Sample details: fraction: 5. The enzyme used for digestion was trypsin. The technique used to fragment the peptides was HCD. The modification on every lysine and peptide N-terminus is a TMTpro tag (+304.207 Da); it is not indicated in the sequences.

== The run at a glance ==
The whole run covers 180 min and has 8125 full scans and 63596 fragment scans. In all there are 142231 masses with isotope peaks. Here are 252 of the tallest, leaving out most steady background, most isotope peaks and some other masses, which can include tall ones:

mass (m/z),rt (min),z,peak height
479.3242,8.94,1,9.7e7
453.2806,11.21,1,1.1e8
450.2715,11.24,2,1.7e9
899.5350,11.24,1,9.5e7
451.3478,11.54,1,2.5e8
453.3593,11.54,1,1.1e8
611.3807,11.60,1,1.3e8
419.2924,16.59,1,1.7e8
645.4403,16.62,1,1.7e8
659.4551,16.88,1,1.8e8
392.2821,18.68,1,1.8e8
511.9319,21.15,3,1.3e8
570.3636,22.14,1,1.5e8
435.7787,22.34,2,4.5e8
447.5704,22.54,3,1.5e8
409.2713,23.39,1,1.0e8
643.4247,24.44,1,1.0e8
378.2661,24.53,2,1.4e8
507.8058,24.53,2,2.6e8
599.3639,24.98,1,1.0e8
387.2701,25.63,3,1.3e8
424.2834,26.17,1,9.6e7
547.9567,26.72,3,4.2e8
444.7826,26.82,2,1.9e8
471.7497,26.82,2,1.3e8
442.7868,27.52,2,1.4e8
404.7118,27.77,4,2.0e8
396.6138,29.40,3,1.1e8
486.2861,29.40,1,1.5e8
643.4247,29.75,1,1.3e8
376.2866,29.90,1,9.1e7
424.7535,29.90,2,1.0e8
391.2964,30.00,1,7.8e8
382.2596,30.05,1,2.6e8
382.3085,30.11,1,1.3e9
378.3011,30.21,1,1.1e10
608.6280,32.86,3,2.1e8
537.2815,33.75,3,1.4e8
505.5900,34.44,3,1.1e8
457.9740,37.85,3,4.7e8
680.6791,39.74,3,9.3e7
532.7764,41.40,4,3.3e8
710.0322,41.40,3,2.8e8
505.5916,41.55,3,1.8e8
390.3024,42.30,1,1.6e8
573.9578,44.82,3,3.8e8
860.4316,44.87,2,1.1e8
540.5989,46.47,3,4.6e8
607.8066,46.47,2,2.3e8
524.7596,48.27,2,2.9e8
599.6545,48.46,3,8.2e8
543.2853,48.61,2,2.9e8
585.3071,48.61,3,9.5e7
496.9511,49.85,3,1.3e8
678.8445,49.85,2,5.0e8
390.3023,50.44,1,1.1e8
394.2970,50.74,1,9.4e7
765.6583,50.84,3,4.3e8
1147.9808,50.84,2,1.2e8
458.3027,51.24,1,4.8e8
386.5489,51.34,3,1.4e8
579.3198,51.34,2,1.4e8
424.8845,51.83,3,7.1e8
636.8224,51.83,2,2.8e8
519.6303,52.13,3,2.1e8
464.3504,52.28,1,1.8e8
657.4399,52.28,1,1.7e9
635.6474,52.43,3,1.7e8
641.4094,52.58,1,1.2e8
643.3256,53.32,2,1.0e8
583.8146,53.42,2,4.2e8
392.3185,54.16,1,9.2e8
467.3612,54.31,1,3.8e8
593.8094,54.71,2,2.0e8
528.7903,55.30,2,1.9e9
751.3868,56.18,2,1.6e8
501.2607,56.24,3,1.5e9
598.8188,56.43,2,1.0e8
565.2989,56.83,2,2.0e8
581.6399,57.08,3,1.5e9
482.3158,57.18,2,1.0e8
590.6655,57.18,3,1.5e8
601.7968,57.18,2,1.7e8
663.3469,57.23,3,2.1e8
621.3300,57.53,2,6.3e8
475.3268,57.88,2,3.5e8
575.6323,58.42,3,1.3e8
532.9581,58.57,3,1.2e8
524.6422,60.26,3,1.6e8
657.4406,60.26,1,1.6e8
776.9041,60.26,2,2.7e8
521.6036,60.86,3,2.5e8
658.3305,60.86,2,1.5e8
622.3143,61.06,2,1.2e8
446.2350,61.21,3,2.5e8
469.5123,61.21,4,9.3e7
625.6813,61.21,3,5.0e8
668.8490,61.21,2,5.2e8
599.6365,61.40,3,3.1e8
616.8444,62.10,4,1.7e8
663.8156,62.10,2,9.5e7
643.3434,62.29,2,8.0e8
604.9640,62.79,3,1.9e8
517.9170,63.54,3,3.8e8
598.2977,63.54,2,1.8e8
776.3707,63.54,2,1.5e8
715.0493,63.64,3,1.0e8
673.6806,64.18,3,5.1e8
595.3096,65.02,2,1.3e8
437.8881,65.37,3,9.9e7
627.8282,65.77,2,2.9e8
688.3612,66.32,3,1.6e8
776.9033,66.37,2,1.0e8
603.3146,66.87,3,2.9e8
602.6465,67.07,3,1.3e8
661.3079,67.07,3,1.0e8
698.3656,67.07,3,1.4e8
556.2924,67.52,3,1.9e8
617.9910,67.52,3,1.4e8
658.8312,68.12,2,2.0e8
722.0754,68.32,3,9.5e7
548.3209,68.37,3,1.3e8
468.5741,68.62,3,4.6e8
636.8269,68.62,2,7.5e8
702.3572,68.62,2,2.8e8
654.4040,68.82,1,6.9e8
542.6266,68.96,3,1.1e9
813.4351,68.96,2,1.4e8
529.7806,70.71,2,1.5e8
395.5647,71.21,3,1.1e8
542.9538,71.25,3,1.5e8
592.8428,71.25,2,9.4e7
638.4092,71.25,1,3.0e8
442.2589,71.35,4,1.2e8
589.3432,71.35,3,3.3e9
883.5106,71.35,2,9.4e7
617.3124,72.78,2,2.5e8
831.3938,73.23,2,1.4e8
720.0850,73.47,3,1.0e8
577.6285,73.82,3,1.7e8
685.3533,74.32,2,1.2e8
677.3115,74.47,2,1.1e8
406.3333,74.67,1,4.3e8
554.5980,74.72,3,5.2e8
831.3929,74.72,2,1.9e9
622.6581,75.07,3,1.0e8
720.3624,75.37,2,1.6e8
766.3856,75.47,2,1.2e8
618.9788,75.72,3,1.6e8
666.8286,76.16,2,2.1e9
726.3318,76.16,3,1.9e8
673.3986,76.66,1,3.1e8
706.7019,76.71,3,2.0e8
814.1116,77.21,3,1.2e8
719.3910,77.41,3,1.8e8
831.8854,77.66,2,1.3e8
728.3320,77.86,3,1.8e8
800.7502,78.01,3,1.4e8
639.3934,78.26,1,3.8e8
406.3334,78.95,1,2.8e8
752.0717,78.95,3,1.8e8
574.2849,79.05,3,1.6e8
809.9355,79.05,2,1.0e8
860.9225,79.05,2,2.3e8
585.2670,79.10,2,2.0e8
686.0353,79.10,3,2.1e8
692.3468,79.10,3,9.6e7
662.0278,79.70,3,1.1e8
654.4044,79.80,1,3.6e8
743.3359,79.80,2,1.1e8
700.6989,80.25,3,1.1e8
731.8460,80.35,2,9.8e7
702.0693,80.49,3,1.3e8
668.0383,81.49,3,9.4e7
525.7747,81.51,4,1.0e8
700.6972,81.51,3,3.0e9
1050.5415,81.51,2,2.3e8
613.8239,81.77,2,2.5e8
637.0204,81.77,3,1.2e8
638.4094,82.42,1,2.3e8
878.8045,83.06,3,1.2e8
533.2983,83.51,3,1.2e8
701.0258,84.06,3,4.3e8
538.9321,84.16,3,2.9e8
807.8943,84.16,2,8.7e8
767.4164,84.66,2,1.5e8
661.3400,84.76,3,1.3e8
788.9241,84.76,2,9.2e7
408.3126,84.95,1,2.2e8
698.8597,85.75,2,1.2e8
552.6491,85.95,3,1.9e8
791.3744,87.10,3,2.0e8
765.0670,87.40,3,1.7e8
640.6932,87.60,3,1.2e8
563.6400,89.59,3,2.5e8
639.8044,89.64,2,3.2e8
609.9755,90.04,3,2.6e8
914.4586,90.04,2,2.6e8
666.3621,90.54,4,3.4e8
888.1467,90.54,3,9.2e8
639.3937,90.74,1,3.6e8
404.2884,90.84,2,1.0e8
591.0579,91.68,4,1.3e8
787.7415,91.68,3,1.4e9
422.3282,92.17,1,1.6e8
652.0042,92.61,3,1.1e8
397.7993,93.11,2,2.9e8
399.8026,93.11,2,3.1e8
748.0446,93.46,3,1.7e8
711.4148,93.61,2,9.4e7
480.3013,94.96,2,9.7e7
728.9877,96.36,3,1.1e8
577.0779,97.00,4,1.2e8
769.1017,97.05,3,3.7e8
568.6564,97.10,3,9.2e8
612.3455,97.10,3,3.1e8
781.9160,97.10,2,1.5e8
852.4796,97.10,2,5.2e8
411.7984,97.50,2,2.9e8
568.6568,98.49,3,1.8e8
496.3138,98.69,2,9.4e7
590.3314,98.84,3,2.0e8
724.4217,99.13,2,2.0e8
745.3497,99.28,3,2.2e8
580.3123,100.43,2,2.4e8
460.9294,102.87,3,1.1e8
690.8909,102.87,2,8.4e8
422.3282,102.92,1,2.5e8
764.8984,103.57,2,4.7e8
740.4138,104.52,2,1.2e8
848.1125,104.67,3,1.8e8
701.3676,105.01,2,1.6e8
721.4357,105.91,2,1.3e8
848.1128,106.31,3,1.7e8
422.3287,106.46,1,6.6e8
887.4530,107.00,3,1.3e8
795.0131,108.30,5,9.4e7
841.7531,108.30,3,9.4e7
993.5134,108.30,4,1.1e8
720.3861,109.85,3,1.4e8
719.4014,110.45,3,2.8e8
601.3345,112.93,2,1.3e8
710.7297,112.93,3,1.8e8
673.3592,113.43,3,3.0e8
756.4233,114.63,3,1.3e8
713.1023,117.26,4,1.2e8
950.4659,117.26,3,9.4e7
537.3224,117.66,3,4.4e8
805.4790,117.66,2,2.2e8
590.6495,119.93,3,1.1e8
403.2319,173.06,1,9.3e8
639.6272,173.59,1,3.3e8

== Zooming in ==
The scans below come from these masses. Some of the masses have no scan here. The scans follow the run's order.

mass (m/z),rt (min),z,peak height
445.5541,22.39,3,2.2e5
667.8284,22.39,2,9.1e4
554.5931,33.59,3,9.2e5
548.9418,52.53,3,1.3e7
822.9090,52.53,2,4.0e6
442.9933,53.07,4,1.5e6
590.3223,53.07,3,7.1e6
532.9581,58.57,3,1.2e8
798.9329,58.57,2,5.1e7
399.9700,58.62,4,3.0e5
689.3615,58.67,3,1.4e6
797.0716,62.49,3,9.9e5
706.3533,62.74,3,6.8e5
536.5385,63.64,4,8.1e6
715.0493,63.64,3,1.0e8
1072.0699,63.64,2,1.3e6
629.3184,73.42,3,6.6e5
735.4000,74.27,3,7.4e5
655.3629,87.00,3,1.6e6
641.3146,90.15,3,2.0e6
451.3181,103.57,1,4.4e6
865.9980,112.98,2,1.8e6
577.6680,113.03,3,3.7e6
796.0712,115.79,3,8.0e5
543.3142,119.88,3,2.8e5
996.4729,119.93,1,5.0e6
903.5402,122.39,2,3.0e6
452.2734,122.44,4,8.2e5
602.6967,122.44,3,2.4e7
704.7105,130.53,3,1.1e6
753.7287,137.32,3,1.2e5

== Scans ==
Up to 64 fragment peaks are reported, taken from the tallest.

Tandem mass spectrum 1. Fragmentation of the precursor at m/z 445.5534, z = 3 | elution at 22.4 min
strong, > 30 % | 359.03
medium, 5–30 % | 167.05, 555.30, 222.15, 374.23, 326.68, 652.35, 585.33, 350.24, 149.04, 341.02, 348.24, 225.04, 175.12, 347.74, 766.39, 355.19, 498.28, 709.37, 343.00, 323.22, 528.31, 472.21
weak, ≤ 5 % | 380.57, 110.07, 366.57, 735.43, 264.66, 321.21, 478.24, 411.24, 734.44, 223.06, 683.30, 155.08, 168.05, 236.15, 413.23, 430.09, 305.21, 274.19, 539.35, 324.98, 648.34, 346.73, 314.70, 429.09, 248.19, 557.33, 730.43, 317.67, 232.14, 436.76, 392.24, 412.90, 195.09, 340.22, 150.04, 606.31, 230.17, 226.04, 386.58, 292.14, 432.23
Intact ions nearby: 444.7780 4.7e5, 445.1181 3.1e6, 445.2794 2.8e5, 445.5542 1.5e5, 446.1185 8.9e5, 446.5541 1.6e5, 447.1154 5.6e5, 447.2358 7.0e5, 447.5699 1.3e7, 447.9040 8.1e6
Peptide: S(+79.97)PGGPGSHVR
Est. probability: 0.99
Annotated peaks:
- y(5), 555.30
- y(6)^2+, 326.68
- y(6), 652.35
- b(4)-H3PO4, 585.33
- y(1), 175.12
- y(8), 766.39
- y(7)^2+, 355.19
- y(4), 498.28
- y(7), 709.37
- b(3)-H3PO4, 528.31
- b(1), 472.21
- imm H, 110.07
- int PGSHV, 478.24
- y(3), 411.24
- b(4), 683.30
- whole tag, 305.21
- y(2), 274.19
- y(6)-H2O^2+, 317.67
- precursor-H3PO4^3+, 412.90
- y(9)^2+, 432.23

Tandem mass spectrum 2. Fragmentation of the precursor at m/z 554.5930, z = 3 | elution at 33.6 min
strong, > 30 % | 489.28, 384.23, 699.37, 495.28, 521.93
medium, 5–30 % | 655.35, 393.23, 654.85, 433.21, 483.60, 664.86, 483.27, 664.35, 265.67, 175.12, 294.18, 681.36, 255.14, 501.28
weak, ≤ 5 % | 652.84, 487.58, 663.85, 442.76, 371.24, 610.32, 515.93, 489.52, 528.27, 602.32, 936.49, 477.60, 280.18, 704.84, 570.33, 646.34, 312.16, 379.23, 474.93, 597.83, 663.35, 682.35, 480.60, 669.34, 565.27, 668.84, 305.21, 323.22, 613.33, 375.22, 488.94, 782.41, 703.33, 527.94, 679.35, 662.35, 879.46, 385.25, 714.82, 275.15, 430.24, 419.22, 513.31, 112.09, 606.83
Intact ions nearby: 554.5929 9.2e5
Peptide: S(+79.97)RGPT(+79.97)PTATGPR
Est. probability: 0.99
Annotated peaks:
- y(7), 699.37
- precursor-H3PO4^3+, 521.93
- b(5)-H3PO4^2+, 433.21
- b(2)-H3PO4^2+, 265.67
- y(1), 175.12
- b(3)-H3PO4^2+, 294.18
- y(7)-H2O, 681.36
- y(2)-NH3, 255.14
- y(5), 501.28
- y(6), 602.32
- y(10)-H3PO4, 936.49
- y(3)-NH3, 312.16
- y(7)-NH3, 682.35
- whole tag, 305.21
- y(8)-H3PO4, 782.41
- y(9)-H3PO4, 879.46
- y(4), 430.24
- imm R-NH3, 112.09

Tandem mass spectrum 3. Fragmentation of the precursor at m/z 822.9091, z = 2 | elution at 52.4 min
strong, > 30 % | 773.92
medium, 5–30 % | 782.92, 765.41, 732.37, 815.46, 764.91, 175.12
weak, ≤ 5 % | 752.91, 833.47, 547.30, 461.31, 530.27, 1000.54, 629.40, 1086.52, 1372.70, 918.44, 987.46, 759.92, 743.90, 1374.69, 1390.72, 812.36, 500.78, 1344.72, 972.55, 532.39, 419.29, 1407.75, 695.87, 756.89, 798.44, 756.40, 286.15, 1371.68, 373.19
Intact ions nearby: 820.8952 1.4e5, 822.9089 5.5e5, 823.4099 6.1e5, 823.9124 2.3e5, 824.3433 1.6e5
Peptide: RVS(+79.97)ADGQPFQR
Est. probability: 0.99
Annotated peaks:
- precursor-H3PO4^2+, 773.92
- y(6), 732.37
- b(5)-H3PO4, 815.46
- y(1), 175.12
- y(4), 547.30
- b(1), 461.31
- y(4)-NH3, 530.27
- b(7)-H3PO4, 1000.54
- b(3)-H3PO4, 629.40
- y(10)-H3PO4, 1086.52
- y(8), 918.44
- y(9)-H3PO4, 987.46
- b(7)-H3PO4^2+, 500.78
- a(2), 532.39
- y(2)-NH3, 286.15
- int QPF, 373.19

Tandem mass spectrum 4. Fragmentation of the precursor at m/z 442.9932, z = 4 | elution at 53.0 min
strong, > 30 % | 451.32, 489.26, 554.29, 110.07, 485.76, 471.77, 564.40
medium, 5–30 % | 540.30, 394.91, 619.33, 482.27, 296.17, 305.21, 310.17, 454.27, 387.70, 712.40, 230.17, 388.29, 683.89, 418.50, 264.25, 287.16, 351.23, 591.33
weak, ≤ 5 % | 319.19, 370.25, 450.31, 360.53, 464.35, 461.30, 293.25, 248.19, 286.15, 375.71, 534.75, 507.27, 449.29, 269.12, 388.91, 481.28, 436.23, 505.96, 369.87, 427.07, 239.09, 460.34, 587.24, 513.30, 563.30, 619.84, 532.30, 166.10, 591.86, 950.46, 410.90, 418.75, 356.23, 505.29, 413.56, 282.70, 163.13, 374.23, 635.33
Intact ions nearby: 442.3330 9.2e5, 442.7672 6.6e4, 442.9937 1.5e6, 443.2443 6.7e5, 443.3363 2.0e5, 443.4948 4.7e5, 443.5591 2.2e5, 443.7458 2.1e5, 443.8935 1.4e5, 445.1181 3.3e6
Peptide: S(+79.97)DERPVHIK
Est. probability: 0.99
Annotated peaks:
- y(1), 451.32
- b(2)-H3PO4, 489.26
- b(7)-H3PO4^2+, 554.29
- imm H, 110.07
- b(6)-H3PO4^2+, 485.76
- y(2), 564.40
- y(7)^3+, 394.91
- int ERPV, 482.27
- whole tag, 305.21
- b(4)-H3PO4^2+, 387.70
- precursor-H3PO4^4+, 418.50
- y(3)^2+, 351.23
- int ER, 286.15
- b(6)^2+, 534.75
- y(5)^2+, 449.29
- b(5)-H3PO4^2+, 436.23
- b(2), 587.24
- y(7)^2+, 591.86
- precursor-H3PO4^4+ isotope, 418.75
- y(2)^2+, 282.70

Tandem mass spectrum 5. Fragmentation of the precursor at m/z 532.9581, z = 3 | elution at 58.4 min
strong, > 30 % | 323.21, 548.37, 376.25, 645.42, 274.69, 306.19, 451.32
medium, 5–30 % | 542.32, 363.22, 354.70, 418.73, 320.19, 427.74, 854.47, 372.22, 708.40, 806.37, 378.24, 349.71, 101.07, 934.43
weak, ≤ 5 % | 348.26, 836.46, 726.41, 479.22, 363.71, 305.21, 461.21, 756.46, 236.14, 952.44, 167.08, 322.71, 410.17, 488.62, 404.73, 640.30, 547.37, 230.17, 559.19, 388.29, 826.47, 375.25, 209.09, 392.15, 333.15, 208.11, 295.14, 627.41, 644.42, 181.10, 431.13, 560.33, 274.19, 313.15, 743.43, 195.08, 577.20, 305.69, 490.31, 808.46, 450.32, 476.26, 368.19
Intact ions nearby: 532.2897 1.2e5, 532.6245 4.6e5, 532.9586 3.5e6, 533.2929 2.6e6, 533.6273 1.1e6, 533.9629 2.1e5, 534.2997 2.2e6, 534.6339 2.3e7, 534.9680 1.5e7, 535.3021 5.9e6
Peptide: APS(+79.97)PSQPPK
Est. probability: 0.95
Annotated peaks:
- y(3)^2+, 323.21
- y(2), 548.37
- b(1), 376.25
- y(3), 645.42
- y(2)^2+, 274.69
- y(1), 451.32
- b(3)-H3PO4, 542.32
- b(6)-H3PO4, 854.47
- b(5)-H2O, 806.37
- imm Q, 101.07
- b(6)-H2O, 934.43
- a(1), 348.26
- b(5)-H3PO4, 726.41
- whole tag, 305.21
- y(4)-NH3, 756.46
- b(6), 952.44
- b(3), 640.30
- int PSQ-H2O, 295.14
- y(3)-H2O, 627.41
- int PSQ, 313.15
- int PS(+79.97)PSQ, 577.20

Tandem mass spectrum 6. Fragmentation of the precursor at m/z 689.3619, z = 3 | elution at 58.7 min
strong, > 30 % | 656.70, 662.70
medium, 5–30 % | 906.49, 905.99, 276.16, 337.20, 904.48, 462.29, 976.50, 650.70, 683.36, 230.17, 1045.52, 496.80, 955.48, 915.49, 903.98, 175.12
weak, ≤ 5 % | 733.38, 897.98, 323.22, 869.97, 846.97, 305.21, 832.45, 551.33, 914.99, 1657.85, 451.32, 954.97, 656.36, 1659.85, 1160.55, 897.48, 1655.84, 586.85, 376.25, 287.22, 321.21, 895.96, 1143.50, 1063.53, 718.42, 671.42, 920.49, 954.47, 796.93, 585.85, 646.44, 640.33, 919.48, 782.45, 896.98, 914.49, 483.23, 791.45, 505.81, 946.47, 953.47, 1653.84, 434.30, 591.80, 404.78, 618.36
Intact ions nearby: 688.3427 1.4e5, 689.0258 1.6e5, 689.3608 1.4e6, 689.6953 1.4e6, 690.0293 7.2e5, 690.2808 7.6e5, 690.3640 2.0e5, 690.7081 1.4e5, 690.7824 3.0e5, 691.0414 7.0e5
Peptide: AKDS(+79.97)GSVSLQETR
Est. probability: 0.98
Annotated peaks:
- precursor-H3PO4^3+, 656.70
- y(2), 276.16
- b(3)^2+, 462.29
- y(9), 976.50
- precursor-H2O^3+, 683.36
- y(10)-H3PO4, 1045.52
- b(4)-H3PO4^2+, 496.80
- y(1), 175.12
- y(6), 733.38
- b(11)-H3PO4^2+, 846.97
- whole tag, 305.21
- y(7), 832.45
- y(11)-H3PO4, 1160.55
- b(1), 376.25
- b(11)^2+, 895.96
- y(10), 1143.50
- b(9)-H3PO4^2+, 718.42
- y(8) isotope, 920.49
- y(12)-H3PO4^2+, 796.93
- y(8), 919.48
- b(10)-H3PO4^2+, 782.45
- b(2)^2+, 404.78
- b(7)-H3PO4^2+, 618.36

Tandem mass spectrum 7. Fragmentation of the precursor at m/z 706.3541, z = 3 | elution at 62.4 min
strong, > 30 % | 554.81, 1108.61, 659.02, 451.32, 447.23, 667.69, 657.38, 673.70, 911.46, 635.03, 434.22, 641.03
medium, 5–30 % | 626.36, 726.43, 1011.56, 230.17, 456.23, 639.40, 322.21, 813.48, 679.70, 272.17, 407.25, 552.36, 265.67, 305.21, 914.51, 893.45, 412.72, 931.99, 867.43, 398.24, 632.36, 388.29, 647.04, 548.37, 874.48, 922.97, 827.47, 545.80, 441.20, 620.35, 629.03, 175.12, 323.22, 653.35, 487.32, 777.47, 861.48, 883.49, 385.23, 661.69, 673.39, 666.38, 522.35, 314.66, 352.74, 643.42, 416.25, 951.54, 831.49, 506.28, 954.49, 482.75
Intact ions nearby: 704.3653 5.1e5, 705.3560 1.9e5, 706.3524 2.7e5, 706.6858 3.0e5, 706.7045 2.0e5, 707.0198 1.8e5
Peptide: RS(+79.97)IT(+79.97)SPPSTSSTK
Est. probability: 0.70
Other candidates: RS(+79.97)ITS(+79.97)PPSTSSTK - 0.25
Same sequence; the site is what is uncertain.
Annotated peaks (best match):
- y(8)^2+, 554.81
- y(8), 1108.61
- y(1), 451.32
- precursor-H3PO4^3+, 673.70
- b(5)-H3PO4, 911.46
- y(4), 726.43
- y(7), 1011.56
- b(5)-H3PO4^2+, 456.23
- y(3), 639.40
- b(3)-H3PO4^2+, 322.21
- y(2), 552.36
- b(2)-H3PO4^2+, 265.67
- whole tag, 305.21
- y(6), 914.51
- b(4)-H3PO4^2+, 412.72
- y(5), 827.47
- y(8)-H2O^2+, 545.80
- b(2)^2+, 314.66
- b(3)-H3PO4, 643.42
- y(7)^2+, 506.28

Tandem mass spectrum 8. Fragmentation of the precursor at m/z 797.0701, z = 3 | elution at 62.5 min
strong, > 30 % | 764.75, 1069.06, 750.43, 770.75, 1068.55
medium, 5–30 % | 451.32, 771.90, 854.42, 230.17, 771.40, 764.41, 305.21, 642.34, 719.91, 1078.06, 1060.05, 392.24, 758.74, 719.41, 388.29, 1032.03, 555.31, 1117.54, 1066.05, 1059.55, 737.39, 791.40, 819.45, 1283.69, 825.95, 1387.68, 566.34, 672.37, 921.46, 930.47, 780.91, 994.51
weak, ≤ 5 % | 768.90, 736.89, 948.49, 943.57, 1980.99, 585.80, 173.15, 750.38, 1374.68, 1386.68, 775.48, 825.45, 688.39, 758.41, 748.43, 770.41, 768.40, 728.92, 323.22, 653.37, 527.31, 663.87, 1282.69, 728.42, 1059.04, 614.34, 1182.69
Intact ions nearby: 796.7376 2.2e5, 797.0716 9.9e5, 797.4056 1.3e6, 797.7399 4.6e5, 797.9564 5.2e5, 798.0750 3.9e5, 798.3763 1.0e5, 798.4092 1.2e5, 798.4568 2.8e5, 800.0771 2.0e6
Peptide: SYSPDGKES(+79.97)PSDK
Est. probability: 0.99
Annotated peaks:
- y(4), 750.43
- y(1), 451.32
- b(9)-H3PO4^2+ isotope, 771.90
- b(5), 854.42
- b(9)-H3PO4^2+, 771.40
- precursor-H3PO4^3+, 764.41
- whole tag, 305.21
- b(3), 642.34
- y(8)-H3PO4^2+ isotope, 719.91
- b(1), 392.24
- y(8)-H3PO4^2+, 719.41
- b(2), 555.31
- b(8)^2+ isotope, 737.39
- precursor-NH3^3+, 791.40
- y(5)-H3PO4, 819.45
- y(10)-H3PO4^2+ isotope, 825.95
- y(2), 566.34
- b(7)^2+, 672.37
- y(8)^2+ isotope, 768.90
- b(8)^2+, 736.89
- y(6)-H3PO4, 948.49
- y(10)-H3PO4^2+, 825.45
- y(8)^2+, 768.40
- y(3), 653.37
- a(2), 527.31
- a(3), 614.34

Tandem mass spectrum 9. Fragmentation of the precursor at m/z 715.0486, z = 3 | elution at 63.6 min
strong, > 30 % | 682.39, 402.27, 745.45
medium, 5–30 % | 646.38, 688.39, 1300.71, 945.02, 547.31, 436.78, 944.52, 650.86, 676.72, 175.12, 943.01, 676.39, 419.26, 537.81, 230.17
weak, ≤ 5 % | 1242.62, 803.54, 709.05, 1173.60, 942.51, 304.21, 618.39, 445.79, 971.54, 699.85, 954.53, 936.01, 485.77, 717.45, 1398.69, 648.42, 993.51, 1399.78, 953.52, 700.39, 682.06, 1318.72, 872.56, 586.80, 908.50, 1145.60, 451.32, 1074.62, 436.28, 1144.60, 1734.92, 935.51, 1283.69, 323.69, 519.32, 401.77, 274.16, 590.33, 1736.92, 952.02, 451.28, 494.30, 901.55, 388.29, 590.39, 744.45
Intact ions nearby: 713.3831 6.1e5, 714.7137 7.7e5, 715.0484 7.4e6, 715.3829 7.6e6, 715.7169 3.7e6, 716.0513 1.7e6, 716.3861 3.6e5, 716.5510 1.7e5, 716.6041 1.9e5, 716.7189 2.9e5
Peptide: NQVVPESDS(+79.97)PVKR
Est. probability: 0.99
Annotated peaks:
- precursor-H3PO4^3+, 682.39
- y(4)^2+, 402.27
- b(4), 745.45
- b(3), 646.38
- y(9)-H3PO4, 1300.71
- b(2), 547.31
- y(5)-H3PO4^2+, 436.78
- y(9)-H3PO4^2+, 650.86
- y(1), 175.12
- b(1), 419.26
- y(7)-H3PO4^2+, 537.81
- b(9)-H3PO4, 1242.62
- y(4), 803.54
- precursor-H2O^3+, 709.05
- b(8), 1173.60
- y(2)^2+, 304.21
- a(3), 618.39
- b(6), 971.54
- y(9)^2+, 699.85
- y(5)^2+, 485.77
- a(4), 717.45
- y(9), 1398.69
- y(10)-H3PO4, 1399.78
- b(6)-H2O, 953.52
- y(10)-H3PO4^2+, 700.39
- y(5)-H3PO4, 872.56
- y(7)^2+, 586.80
- y(7)-H3PO4, 1074.62
- a(2), 519.32
- y(6)-H3PO4^2+, 494.30
- y(2)-NH3, 590.39

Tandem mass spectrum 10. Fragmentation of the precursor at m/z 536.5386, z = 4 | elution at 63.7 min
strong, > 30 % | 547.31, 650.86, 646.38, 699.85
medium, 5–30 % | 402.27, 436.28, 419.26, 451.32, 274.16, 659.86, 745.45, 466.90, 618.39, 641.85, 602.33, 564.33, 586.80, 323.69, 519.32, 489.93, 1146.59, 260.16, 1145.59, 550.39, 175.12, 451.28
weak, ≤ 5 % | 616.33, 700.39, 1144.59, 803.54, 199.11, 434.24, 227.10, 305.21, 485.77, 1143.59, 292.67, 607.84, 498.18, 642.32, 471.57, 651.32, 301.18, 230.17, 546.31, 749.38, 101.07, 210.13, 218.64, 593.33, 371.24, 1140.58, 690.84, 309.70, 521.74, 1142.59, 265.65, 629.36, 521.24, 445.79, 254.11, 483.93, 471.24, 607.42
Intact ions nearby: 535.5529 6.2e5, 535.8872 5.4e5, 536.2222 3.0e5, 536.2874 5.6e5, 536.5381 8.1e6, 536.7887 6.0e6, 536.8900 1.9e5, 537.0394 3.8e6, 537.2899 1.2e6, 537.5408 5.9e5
Same neutral mass as scan 9, at another charge and at about the same time. The peaks in common include scan 9's b(3), b(4), y(1), y(4), y(4)^2+, y(5)^2+, y(7)^2+ and y(9)^2+.
Peptide: NQVVPESDS(+79.97)PVKR
Est. probability: 0.75
Other candidates: NQVVPES(+79.97)DSPVKR - 0.25
Same sequence; the site is what is uncertain.
Annotated peaks (best match):
- b(2), 547.31
- y(9)-H3PO4^2+, 650.86
- b(3), 646.38
- y(9)^2+, 699.85
- y(4)^2+, 402.27
- b(1), 419.26
- b(4), 745.45
- y(9)^3+, 466.90
- a(3), 618.39
- y(8)-H3PO4^2+, 602.33
- y(7)^2+, 586.80
- a(2), 519.32
- y(1), 175.12
- y(10)-H3PO4^2+, 700.39
- y(4), 803.54
- int PE-CO, 199.11
- int PE, 227.10
- whole tag, 305.21
- y(5)^2+, 485.77
- y(8)-H2O^2+, 642.32
- y(8)^2+, 651.32
- y(10)^2+, 749.38
- imm Q, 101.07
- y(9)-H2O^2+, 690.84
- b(3)-NH3, 629.36
- y(2), 607.42

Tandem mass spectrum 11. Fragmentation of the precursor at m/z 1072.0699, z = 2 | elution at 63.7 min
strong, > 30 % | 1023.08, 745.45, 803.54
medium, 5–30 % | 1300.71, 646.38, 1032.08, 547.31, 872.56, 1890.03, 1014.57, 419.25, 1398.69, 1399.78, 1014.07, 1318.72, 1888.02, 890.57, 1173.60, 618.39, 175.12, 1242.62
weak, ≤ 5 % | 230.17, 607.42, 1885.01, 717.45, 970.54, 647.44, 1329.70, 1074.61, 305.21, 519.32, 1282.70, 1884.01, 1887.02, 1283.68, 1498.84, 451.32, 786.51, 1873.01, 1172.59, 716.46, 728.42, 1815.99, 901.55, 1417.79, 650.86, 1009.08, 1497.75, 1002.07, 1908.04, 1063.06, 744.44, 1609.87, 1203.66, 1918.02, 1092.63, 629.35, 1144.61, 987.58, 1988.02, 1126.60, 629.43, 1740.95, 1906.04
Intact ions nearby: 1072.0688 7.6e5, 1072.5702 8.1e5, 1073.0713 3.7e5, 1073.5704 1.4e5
The same neutral mass as scan 9, at another charge and at about the same time. The peaks in common include scan 9's b(1), b(2), b(3), b(4), b(8), y(1), y(4) and y(9).
Peptide: NQVVPESDS(+79.97)PVKR
Est. probability: 0.99
Annotated peaks:
- precursor-H3PO4^2+, 1023.08
- b(4), 745.45
- y(4), 803.54
- y(9)-H3PO4, 1300.71
- b(3), 646.38
- b(2), 547.31
- y(5)-H3PO4, 872.56
- b(1), 419.25
- y(9), 1398.69
- y(10)-H3PO4, 1399.78
- b(8), 1173.60
- a(3), 618.39
- y(1), 175.12
- b(9)-H3PO4, 1242.62
- y(2), 607.42
- a(4), 717.45
- y(5), 970.54
- y(7)-H3PO4, 1074.61
- whole tag, 305.21
- a(2), 519.32
- y(11)-H3PO4, 1498.84
- y(4)-NH3, 786.51
- y(7), 1172.59
- b(4)-NH3, 728.42
- y(9)-H3PO4^2+, 650.86
- y(10), 1497.75
- precursor-H2O^2+, 1063.06
- y(8)-H3PO4, 1203.66
- b(3)-NH3, 629.35
- y(6)-H3PO4, 987.58
- int PVK, 629.43

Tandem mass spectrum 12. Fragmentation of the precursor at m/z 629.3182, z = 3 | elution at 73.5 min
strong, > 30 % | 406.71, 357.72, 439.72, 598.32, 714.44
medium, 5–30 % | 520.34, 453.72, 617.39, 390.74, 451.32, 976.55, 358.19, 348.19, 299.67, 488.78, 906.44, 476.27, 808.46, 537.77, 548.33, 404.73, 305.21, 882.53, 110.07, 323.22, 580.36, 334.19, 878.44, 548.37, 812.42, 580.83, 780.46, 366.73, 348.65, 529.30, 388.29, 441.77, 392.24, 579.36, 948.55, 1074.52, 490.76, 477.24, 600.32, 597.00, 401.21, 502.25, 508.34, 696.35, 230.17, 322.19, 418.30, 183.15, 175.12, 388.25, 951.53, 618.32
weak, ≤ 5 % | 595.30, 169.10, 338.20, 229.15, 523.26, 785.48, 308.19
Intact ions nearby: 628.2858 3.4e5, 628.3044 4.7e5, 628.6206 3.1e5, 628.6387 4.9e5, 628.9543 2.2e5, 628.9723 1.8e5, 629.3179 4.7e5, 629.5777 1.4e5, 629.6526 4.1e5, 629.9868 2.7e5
Peptide: SHS(+79.97)PLPAPPS(+79.97)K
Est. probability: 0.99
Annotated peaks:
- y(4)^2+, 406.71
- y(4)-H3PO4^2+, 357.72
- b(3)-H3PO4, 598.32
- y(4)-H3PO4, 714.44
- y(2)-H3PO4, 520.34
- b(5)^2+, 453.72
- y(3)-H3PO4, 617.39
- y(1), 451.32
- b(7)-H3PO4, 976.55
- y(3)^2+, 358.19
- b(4)-H3PO4^2+, 348.19
- b(3)-H3PO4^2+, 299.67
- b(7)-H3PO4^2+, 488.78
- b(5), 906.44
- b(5)-H3PO4, 808.46
- b(7)^2+, 537.77
- b(5)-H3PO4^2+, 404.73
- whole tag, 305.21
- y(6)-H3PO4, 882.53
- imm H, 110.07
- a(5), 878.44
- y(4), 812.42
- b(3)^2+, 348.65
- b(2), 529.30
- y(6)-H3PO4^2+, 441.77
- b(1), 392.24
- b(7), 1074.52
- y(6)^2+, 490.76
- b(6)^2+, 502.25
- y(2), 618.32
- int PA, 169.10
- y(5)-H3PO4, 785.48

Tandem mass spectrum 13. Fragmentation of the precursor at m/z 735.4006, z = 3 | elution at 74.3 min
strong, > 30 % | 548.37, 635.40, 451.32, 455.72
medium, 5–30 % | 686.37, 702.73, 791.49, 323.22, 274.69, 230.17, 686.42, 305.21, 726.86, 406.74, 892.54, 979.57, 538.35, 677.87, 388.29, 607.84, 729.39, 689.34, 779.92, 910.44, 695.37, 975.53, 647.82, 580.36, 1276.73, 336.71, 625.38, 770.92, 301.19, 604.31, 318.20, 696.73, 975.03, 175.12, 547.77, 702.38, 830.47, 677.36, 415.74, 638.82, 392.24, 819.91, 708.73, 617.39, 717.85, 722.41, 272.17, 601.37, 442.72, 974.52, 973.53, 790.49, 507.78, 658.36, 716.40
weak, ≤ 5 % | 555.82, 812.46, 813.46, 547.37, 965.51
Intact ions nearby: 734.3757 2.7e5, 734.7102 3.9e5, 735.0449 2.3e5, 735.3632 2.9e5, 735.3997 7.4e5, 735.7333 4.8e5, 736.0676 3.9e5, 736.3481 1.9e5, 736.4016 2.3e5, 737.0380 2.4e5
Peptide: RAS(+79.97)AGTPSLSTGVSPK
Est. probability: 0.95
Annotated peaks:
- y(2), 548.37
- y(3), 635.40
- y(1), 451.32
- b(6)-H2O^2+, 455.72
- y(5), 791.49
- y(2)^2+, 274.69
- whole tag, 305.21
- b(12)-H2O^2+, 726.86
- y(6), 892.54
- y(7), 979.57
- b(10)-H3PO4^2+, 607.84
- precursor-H2O^3+, 729.39
- b(14)-H3PO4^2+, 779.92
- b(6)-H2O, 910.44
- b(10)-H2O^2+, 647.82
- y(10), 1276.73
- b(4)-H3PO4^2+, 336.71
- b(3)-H3PO4^2+, 301.19
- b(9)-H2O^2+, 604.31
- y(3)^2+, 318.20
- b(8)-H2O^2+, 547.77
- b(6)-H3PO4, 830.47
- b(6)-H3PO4^2+, 415.74
- b(14)-H2O^2+, 819.91
- y(3)-H2O, 617.39
- b(3)-H3PO4, 601.37
- b(8)-H3PO4^2+, 507.78
- b(11)-H3PO4^2+, 658.36

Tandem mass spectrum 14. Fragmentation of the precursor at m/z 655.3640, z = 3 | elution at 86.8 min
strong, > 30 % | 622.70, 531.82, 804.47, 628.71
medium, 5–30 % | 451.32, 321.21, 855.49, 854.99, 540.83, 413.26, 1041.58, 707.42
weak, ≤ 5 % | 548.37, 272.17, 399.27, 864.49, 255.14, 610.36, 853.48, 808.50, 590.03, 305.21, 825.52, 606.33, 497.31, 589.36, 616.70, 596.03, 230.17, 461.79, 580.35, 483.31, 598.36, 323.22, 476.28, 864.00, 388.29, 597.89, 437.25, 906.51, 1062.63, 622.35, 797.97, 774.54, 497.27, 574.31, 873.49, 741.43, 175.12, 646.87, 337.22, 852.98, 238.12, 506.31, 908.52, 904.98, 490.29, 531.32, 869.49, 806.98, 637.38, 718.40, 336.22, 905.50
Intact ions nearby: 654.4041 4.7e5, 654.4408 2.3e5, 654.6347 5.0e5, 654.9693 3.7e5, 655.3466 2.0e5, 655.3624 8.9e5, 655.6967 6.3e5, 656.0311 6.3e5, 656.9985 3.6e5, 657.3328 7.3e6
Peptide: RPGPLPAS(+79.97)PPPQLPR
Est. probability: 0.99
Annotated peaks:
- precursor-H3PO4^3+, 622.70
- b(8)-H3PO4^2+, 531.82
- y(7), 804.47
- b(5)^2+, 413.26
- y(10)-H3PO4, 1041.58
- y(6), 707.42
- y(2), 272.17
- y(2)-NH3, 255.14
- y(5), 610.36
- b(5)-NH3, 808.50
- whole tag, 305.21
- b(5), 825.52
- b(7)^2+, 497.31
- b(6)^2+, 461.79
- b(9)-H3PO4^2+, 580.35
- b(3)-NH3, 598.36
- y(8)-H3PO4^2+, 437.25
- b(8)-H3PO4, 1062.63
- b(13)-H3PO4^2+, 797.97
- y(8)-H3PO4, 873.49
- b(12)-H3PO4^2+, 741.43
- y(1), 175.12

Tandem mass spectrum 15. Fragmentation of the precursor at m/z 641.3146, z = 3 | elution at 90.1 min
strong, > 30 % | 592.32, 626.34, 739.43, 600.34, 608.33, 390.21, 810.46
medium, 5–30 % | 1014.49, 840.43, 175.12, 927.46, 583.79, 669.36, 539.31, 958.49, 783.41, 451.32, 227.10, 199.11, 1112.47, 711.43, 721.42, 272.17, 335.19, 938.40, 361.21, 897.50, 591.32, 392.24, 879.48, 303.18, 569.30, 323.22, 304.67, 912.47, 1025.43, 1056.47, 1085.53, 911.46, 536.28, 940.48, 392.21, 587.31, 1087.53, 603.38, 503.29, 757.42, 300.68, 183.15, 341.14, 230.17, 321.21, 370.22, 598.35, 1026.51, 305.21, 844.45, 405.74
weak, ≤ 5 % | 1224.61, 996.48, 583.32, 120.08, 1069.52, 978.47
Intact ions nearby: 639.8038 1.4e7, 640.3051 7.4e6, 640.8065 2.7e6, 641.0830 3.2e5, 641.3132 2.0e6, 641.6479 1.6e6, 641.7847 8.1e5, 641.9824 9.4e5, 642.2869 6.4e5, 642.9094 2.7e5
Peptide: SFSLASSGNS(+79.97)PISQR
Est. probability: 0.99
Annotated peaks:
- b(3), 626.34
- b(4), 739.43
- y(5), 600.34
- b(3)-H2O, 608.33
- y(3), 390.21
- b(5), 810.46
- y(10)-H3PO4, 1014.49
- y(8)-H3PO4, 840.43
- y(1), 175.12
- y(9)-H3PO4, 927.46
- y(6)-H3PO4, 669.36
- b(2), 539.31
- y(7)-H3PO4, 783.41
- y(10), 1112.47
- a(4), 711.43
- b(4)-H2O, 721.42
- y(6)-H3PO4^2+, 335.19
- y(8), 938.40
- b(6), 897.50
- b(1), 392.24
- b(6)-H2O, 879.48
- y(2), 303.18
- y(9), 1025.43
- y(11)-H3PO4, 1085.53
- y(7)-H3PO4^2+, 392.21
- y(4), 503.29
- y(5)^2+, 300.68
- a(3), 598.35
- whole tag, 305.21
- b(10)-H3PO4, 1224.61
- y(5)-NH3, 583.32
- imm F, 120.08

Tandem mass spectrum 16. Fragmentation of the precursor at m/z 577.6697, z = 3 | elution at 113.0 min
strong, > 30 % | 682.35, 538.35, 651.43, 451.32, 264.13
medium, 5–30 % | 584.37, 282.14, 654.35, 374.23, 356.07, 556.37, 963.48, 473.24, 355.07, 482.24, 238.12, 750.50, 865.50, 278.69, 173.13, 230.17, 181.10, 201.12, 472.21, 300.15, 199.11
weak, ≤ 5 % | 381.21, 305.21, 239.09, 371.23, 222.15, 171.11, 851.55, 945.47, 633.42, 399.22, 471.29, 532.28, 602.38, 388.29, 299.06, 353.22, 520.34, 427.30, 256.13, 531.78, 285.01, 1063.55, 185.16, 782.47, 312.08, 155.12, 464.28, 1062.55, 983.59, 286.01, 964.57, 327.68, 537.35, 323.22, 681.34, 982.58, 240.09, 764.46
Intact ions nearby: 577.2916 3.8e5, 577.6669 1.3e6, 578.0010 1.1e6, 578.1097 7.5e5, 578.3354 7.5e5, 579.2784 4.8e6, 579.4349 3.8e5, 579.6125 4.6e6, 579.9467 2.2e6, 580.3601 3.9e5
Peptide: S(+79.97)PLPTTVLSK
Est. probability: 0.99
Annotated peaks:
- b(3), 682.35
- y(2), 538.35
- y(3), 651.43
- y(1), 451.32
- b(3)-H3PO4, 584.37
- int PTT-H2O, 282.14
- a(3), 654.35
- b(6)-H2O, 963.48
- y(4), 750.50
- int TV-CO, 173.13
- int PT-H2O, 181.10
- int TV, 201.12
- b(1), 472.21
- int PTT, 300.15
- int PT, 199.11
- whole tag, 305.21
- int PT-CO, 171.11
- y(5), 851.55
- y(3)-H2O, 633.42
- int PTTV, 399.22
- b(2)-H3PO4, 471.29
- y(2)-H2O, 520.34
- b(7)-H2O isotope, 1063.55
- b(5)-H3PO4, 782.47
- b(7)-H2O, 1062.55
- b(7)-H3PO4 isotope, 983.59
- b(7)-H3PO4, 982.58

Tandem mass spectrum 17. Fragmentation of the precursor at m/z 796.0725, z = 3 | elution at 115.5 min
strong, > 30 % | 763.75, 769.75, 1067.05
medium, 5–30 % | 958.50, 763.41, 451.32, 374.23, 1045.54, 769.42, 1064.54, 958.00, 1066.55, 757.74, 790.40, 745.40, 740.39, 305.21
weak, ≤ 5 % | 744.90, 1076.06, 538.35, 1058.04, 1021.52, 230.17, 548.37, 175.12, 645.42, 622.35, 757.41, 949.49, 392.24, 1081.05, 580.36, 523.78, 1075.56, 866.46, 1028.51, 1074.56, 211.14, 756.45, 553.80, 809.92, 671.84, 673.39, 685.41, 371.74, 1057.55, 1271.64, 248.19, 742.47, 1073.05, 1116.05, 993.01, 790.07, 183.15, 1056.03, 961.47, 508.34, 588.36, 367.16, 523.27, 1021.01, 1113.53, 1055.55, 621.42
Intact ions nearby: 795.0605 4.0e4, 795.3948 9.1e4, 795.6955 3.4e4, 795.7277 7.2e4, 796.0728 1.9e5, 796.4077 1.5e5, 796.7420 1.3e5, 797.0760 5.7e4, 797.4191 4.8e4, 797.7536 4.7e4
Peptide: S(+79.97)PSLESLSRPPSLGFGNTR
Est. probability: 0.65
Other candidates: SPS(+79.97)LESLSRPPSLGFGNTR - 0.10
Same sequence; the site is what is uncertain.
Annotated peaks (best match):
- precursor-H3PO4^3+, 763.41
- y(10), 1045.54
- y(18)^2+, 958.00
- precursor-NH3^3+, 790.40
- y(14)^2+ isotope, 745.40
- whole tag, 305.21
- y(14)^2+, 744.90
- b(18)-H3PO4^2+ isotope, 1058.04
- y(1), 175.12
- b(9)-H3PO4^2+, 622.35
- y(18)-NH3^2+, 949.49
- y(10)-NH3, 1028.51
- b(18)-H3PO4^2+, 1057.55
- y(12)-NH3, 1271.64
- precursor-H2O^3+, 790.07
- y(10)^2+, 523.27

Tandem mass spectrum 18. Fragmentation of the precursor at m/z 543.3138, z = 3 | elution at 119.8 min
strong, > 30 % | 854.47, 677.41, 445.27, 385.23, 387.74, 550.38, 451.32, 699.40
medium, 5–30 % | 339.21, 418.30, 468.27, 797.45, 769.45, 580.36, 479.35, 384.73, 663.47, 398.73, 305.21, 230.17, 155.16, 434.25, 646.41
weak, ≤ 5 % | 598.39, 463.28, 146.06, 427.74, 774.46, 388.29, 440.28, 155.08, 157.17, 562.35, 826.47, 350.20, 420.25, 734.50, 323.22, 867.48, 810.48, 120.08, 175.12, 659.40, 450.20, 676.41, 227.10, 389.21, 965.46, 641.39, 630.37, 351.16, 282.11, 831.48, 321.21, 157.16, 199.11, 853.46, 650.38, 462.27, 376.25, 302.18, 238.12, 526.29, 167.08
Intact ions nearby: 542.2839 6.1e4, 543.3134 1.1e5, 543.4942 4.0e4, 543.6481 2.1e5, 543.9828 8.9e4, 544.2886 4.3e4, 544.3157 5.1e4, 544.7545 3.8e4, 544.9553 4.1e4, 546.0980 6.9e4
Peptide: VS(+79.97)LLGPEPK
Est. probability: 0.70
Annotated peaks:
- b(5), 854.47
- y(3), 677.41
- y(4)^2+, 387.74
- y(1), 451.32
- y(3)^2+, 339.21
- b(4), 797.45
- a(4), 769.45
- whole tag, 305.21
- y(4), 774.46
- int GP, 155.08
- a(5), 826.47
- y(3)-H2O, 659.40
- int PE, 227.10
- y(5), 831.48
- int PE-CO, 199.11

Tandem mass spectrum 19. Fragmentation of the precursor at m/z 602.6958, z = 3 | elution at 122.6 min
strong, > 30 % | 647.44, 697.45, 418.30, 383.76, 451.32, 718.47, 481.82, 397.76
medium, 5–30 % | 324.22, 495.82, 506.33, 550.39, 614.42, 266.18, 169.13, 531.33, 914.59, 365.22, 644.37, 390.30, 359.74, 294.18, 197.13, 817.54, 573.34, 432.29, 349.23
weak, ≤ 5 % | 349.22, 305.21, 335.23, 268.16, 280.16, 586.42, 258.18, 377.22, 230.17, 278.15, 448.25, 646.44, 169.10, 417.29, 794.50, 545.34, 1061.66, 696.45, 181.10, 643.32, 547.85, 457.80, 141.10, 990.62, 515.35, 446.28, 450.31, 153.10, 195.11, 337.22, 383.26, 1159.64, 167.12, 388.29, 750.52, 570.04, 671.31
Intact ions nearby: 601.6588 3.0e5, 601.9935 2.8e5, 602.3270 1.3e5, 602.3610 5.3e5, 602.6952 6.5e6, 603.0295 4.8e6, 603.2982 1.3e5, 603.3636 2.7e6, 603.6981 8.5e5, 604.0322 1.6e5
Peptide: IPVT(+79.97)PPVAPVK
Est. probability: 0.99
Annotated peaks:
- y(3), 647.44
- b(4)-H3PO4, 697.45
- b(1), 418.30
- y(1), 451.32
- y(4), 718.47
- y(3)^2+, 324.22
- y(7)^2+, 506.33
- y(2), 550.39
- b(3), 614.42
- int PV-CO, 169.13
- y(6), 914.59
- int PPVA, 365.22
- a(1), 390.30
- y(4)^2+, 359.74
- int PPV, 294.18
- int PV, 197.13
- y(5), 817.54
- whole tag, 305.21
- int PVA, 268.16
- a(3), 586.42
- int AP, 169.10
- b(5)-H3PO4, 794.50
- b(8)-H3PO4, 1061.66
- y(8)-H3PO4^2+, 547.85
- y(6)^2+, 457.80
- int AP-CO, 141.10
- b(7)-H3PO4, 990.62
- b(2), 515.35
- int PP, 195.11
- b(8), 1159.64
- int PP-CO, 167.12
- precursor-H3PO4^3+, 570.04
- int PVT(+79.97)PPV, 671.31

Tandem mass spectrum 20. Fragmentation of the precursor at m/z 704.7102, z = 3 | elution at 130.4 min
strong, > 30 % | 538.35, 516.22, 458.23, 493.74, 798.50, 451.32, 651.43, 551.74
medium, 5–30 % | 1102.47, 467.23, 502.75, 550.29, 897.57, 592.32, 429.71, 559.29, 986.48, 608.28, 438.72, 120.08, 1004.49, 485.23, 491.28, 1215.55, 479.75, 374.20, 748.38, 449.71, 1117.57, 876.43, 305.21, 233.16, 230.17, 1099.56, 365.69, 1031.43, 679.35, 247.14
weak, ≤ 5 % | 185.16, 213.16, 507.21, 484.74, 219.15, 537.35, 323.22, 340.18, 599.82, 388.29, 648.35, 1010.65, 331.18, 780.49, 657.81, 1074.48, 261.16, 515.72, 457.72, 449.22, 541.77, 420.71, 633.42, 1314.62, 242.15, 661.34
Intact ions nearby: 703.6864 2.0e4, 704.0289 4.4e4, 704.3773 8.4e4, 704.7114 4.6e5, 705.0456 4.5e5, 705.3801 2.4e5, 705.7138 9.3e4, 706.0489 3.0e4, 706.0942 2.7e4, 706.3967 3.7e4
Peptide: ADTSS(+79.97)QGALVFLSK
Est. probability: 0.95
Annotated peaks:
- y(2), 538.35
- y(4), 798.50
- y(1), 451.32
- y(3), 651.43
- b(8), 1102.47
- y(5), 897.57
- b(3), 592.32
- imm F, 120.08
- b(8)-H3PO4, 1004.49
- b(2), 491.28
- b(9), 1215.55
- b(5)-H3PO4, 748.38
- b(9)-H3PO4, 1117.57
- b(6)-H3PO4, 876.43
- whole tag, 305.21
- int FL-CO, 233.16
- b(7), 1031.43
- b(4), 679.35
- int VF, 247.14
- int LV-CO, 185.16
- int LV, 213.16
- int VF-CO, 219.15
- y(6), 1010.65
- y(4)-H2O, 780.49
- a(8), 1074.48
- int FL, 261.16
- y(3)-H2O, 633.42
- b(10), 1314.62
- int GAL, 242.15
- b(4)-H2O, 661.34

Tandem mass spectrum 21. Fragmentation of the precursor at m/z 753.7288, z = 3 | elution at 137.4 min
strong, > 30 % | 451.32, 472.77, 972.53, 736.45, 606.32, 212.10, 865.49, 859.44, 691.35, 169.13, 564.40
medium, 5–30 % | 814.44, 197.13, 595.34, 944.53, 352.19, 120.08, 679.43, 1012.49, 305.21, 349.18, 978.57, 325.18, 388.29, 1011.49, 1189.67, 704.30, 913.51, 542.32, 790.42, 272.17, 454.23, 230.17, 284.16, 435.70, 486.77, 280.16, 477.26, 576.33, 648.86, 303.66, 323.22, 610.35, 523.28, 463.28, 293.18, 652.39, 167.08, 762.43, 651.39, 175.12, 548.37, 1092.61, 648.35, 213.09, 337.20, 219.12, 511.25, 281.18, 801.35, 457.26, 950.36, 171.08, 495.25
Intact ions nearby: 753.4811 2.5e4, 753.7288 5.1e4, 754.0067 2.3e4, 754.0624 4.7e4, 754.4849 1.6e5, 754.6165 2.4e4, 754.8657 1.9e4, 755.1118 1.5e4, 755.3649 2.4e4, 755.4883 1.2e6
Peptide: GDVDVS(+79.97)IPNIEGDLK
Est. probability: 0.99
Annotated peaks:
- y(1), 451.32
- b(7)-H3PO4, 972.53
- y(4), 736.45
- int PN, 212.10
- y(5), 865.49
- b(6)-H3PO4, 859.44
- b(4), 691.35
- y(2), 564.40
- y(8)^2+, 595.34
- y(3), 679.43
- whole tag, 305.21
- y(6), 978.57
- int IPN, 325.18
- y(8), 1189.67
- b(5), 790.42
- int PNIE, 454.23
- b(2), 477.26
- b(3), 576.33
- a(5), 762.43
- y(7), 1092.61
- int PNIEG, 511.25

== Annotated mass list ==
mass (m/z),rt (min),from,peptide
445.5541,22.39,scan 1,S(+79.97)PGGPGSHVR
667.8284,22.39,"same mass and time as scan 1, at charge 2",S(+79.97)PGGPGSHVR
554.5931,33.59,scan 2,S(+79.97)RGPT(+79.97)PTATGPR
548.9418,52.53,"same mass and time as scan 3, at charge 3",RVS(+79.97)ADGQPFQR
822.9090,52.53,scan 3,RVS(+79.97)ADGQPFQR
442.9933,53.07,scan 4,S(+79.97)DERPVHIK
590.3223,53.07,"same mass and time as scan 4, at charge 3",S(+79.97)DERPVHIK
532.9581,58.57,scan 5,APS(+79.97)PSQPPK
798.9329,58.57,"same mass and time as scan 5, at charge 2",APS(+79.97)PSQPPK
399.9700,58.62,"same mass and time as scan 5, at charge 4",APS(+79.97)PSQPPK
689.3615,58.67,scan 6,AKDS(+79.97)GSVSLQETR
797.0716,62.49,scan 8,SYSPDGKES(+79.97)PSDK
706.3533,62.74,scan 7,RS(+79.97)IT(+79.97)SPPSTSSTK (site uncertain)
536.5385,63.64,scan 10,NQVVPESDS(+79.97)PVKR (site uncertain)
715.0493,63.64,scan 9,NQVVPESDS(+79.97)PVKR
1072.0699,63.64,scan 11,NQVVPESDS(+79.97)PVKR
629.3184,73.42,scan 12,SHS(+79.97)PLPAPPS(+79.97)K
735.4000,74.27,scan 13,RAS(+79.97)AGTPSLSTGVSPK
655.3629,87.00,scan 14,RPGPLPAS(+79.97)PPPQLPR
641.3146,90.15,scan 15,SFSLASSGNS(+79.97)PISQR
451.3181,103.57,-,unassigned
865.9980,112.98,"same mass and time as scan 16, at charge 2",S(+79.97)PLPTTVLSK
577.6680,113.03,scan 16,S(+79.97)PLPTTVLSK
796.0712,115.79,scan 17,S(+79.97)PSLESLSRPPSLGFGNTR (uncertain)
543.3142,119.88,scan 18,VS(+79.97)LLGPEPK (uncertain)
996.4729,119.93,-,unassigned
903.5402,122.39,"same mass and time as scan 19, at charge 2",IPVT(+79.97)PPVAPVK
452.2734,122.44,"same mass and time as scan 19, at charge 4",IPVT(+79.97)PPVAPVK
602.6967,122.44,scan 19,IPVT(+79.97)PPVAPVK
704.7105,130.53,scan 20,ADTSS(+79.97)QGALVFLSK
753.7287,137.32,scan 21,GDVDVS(+79.97)IPNIEGDLK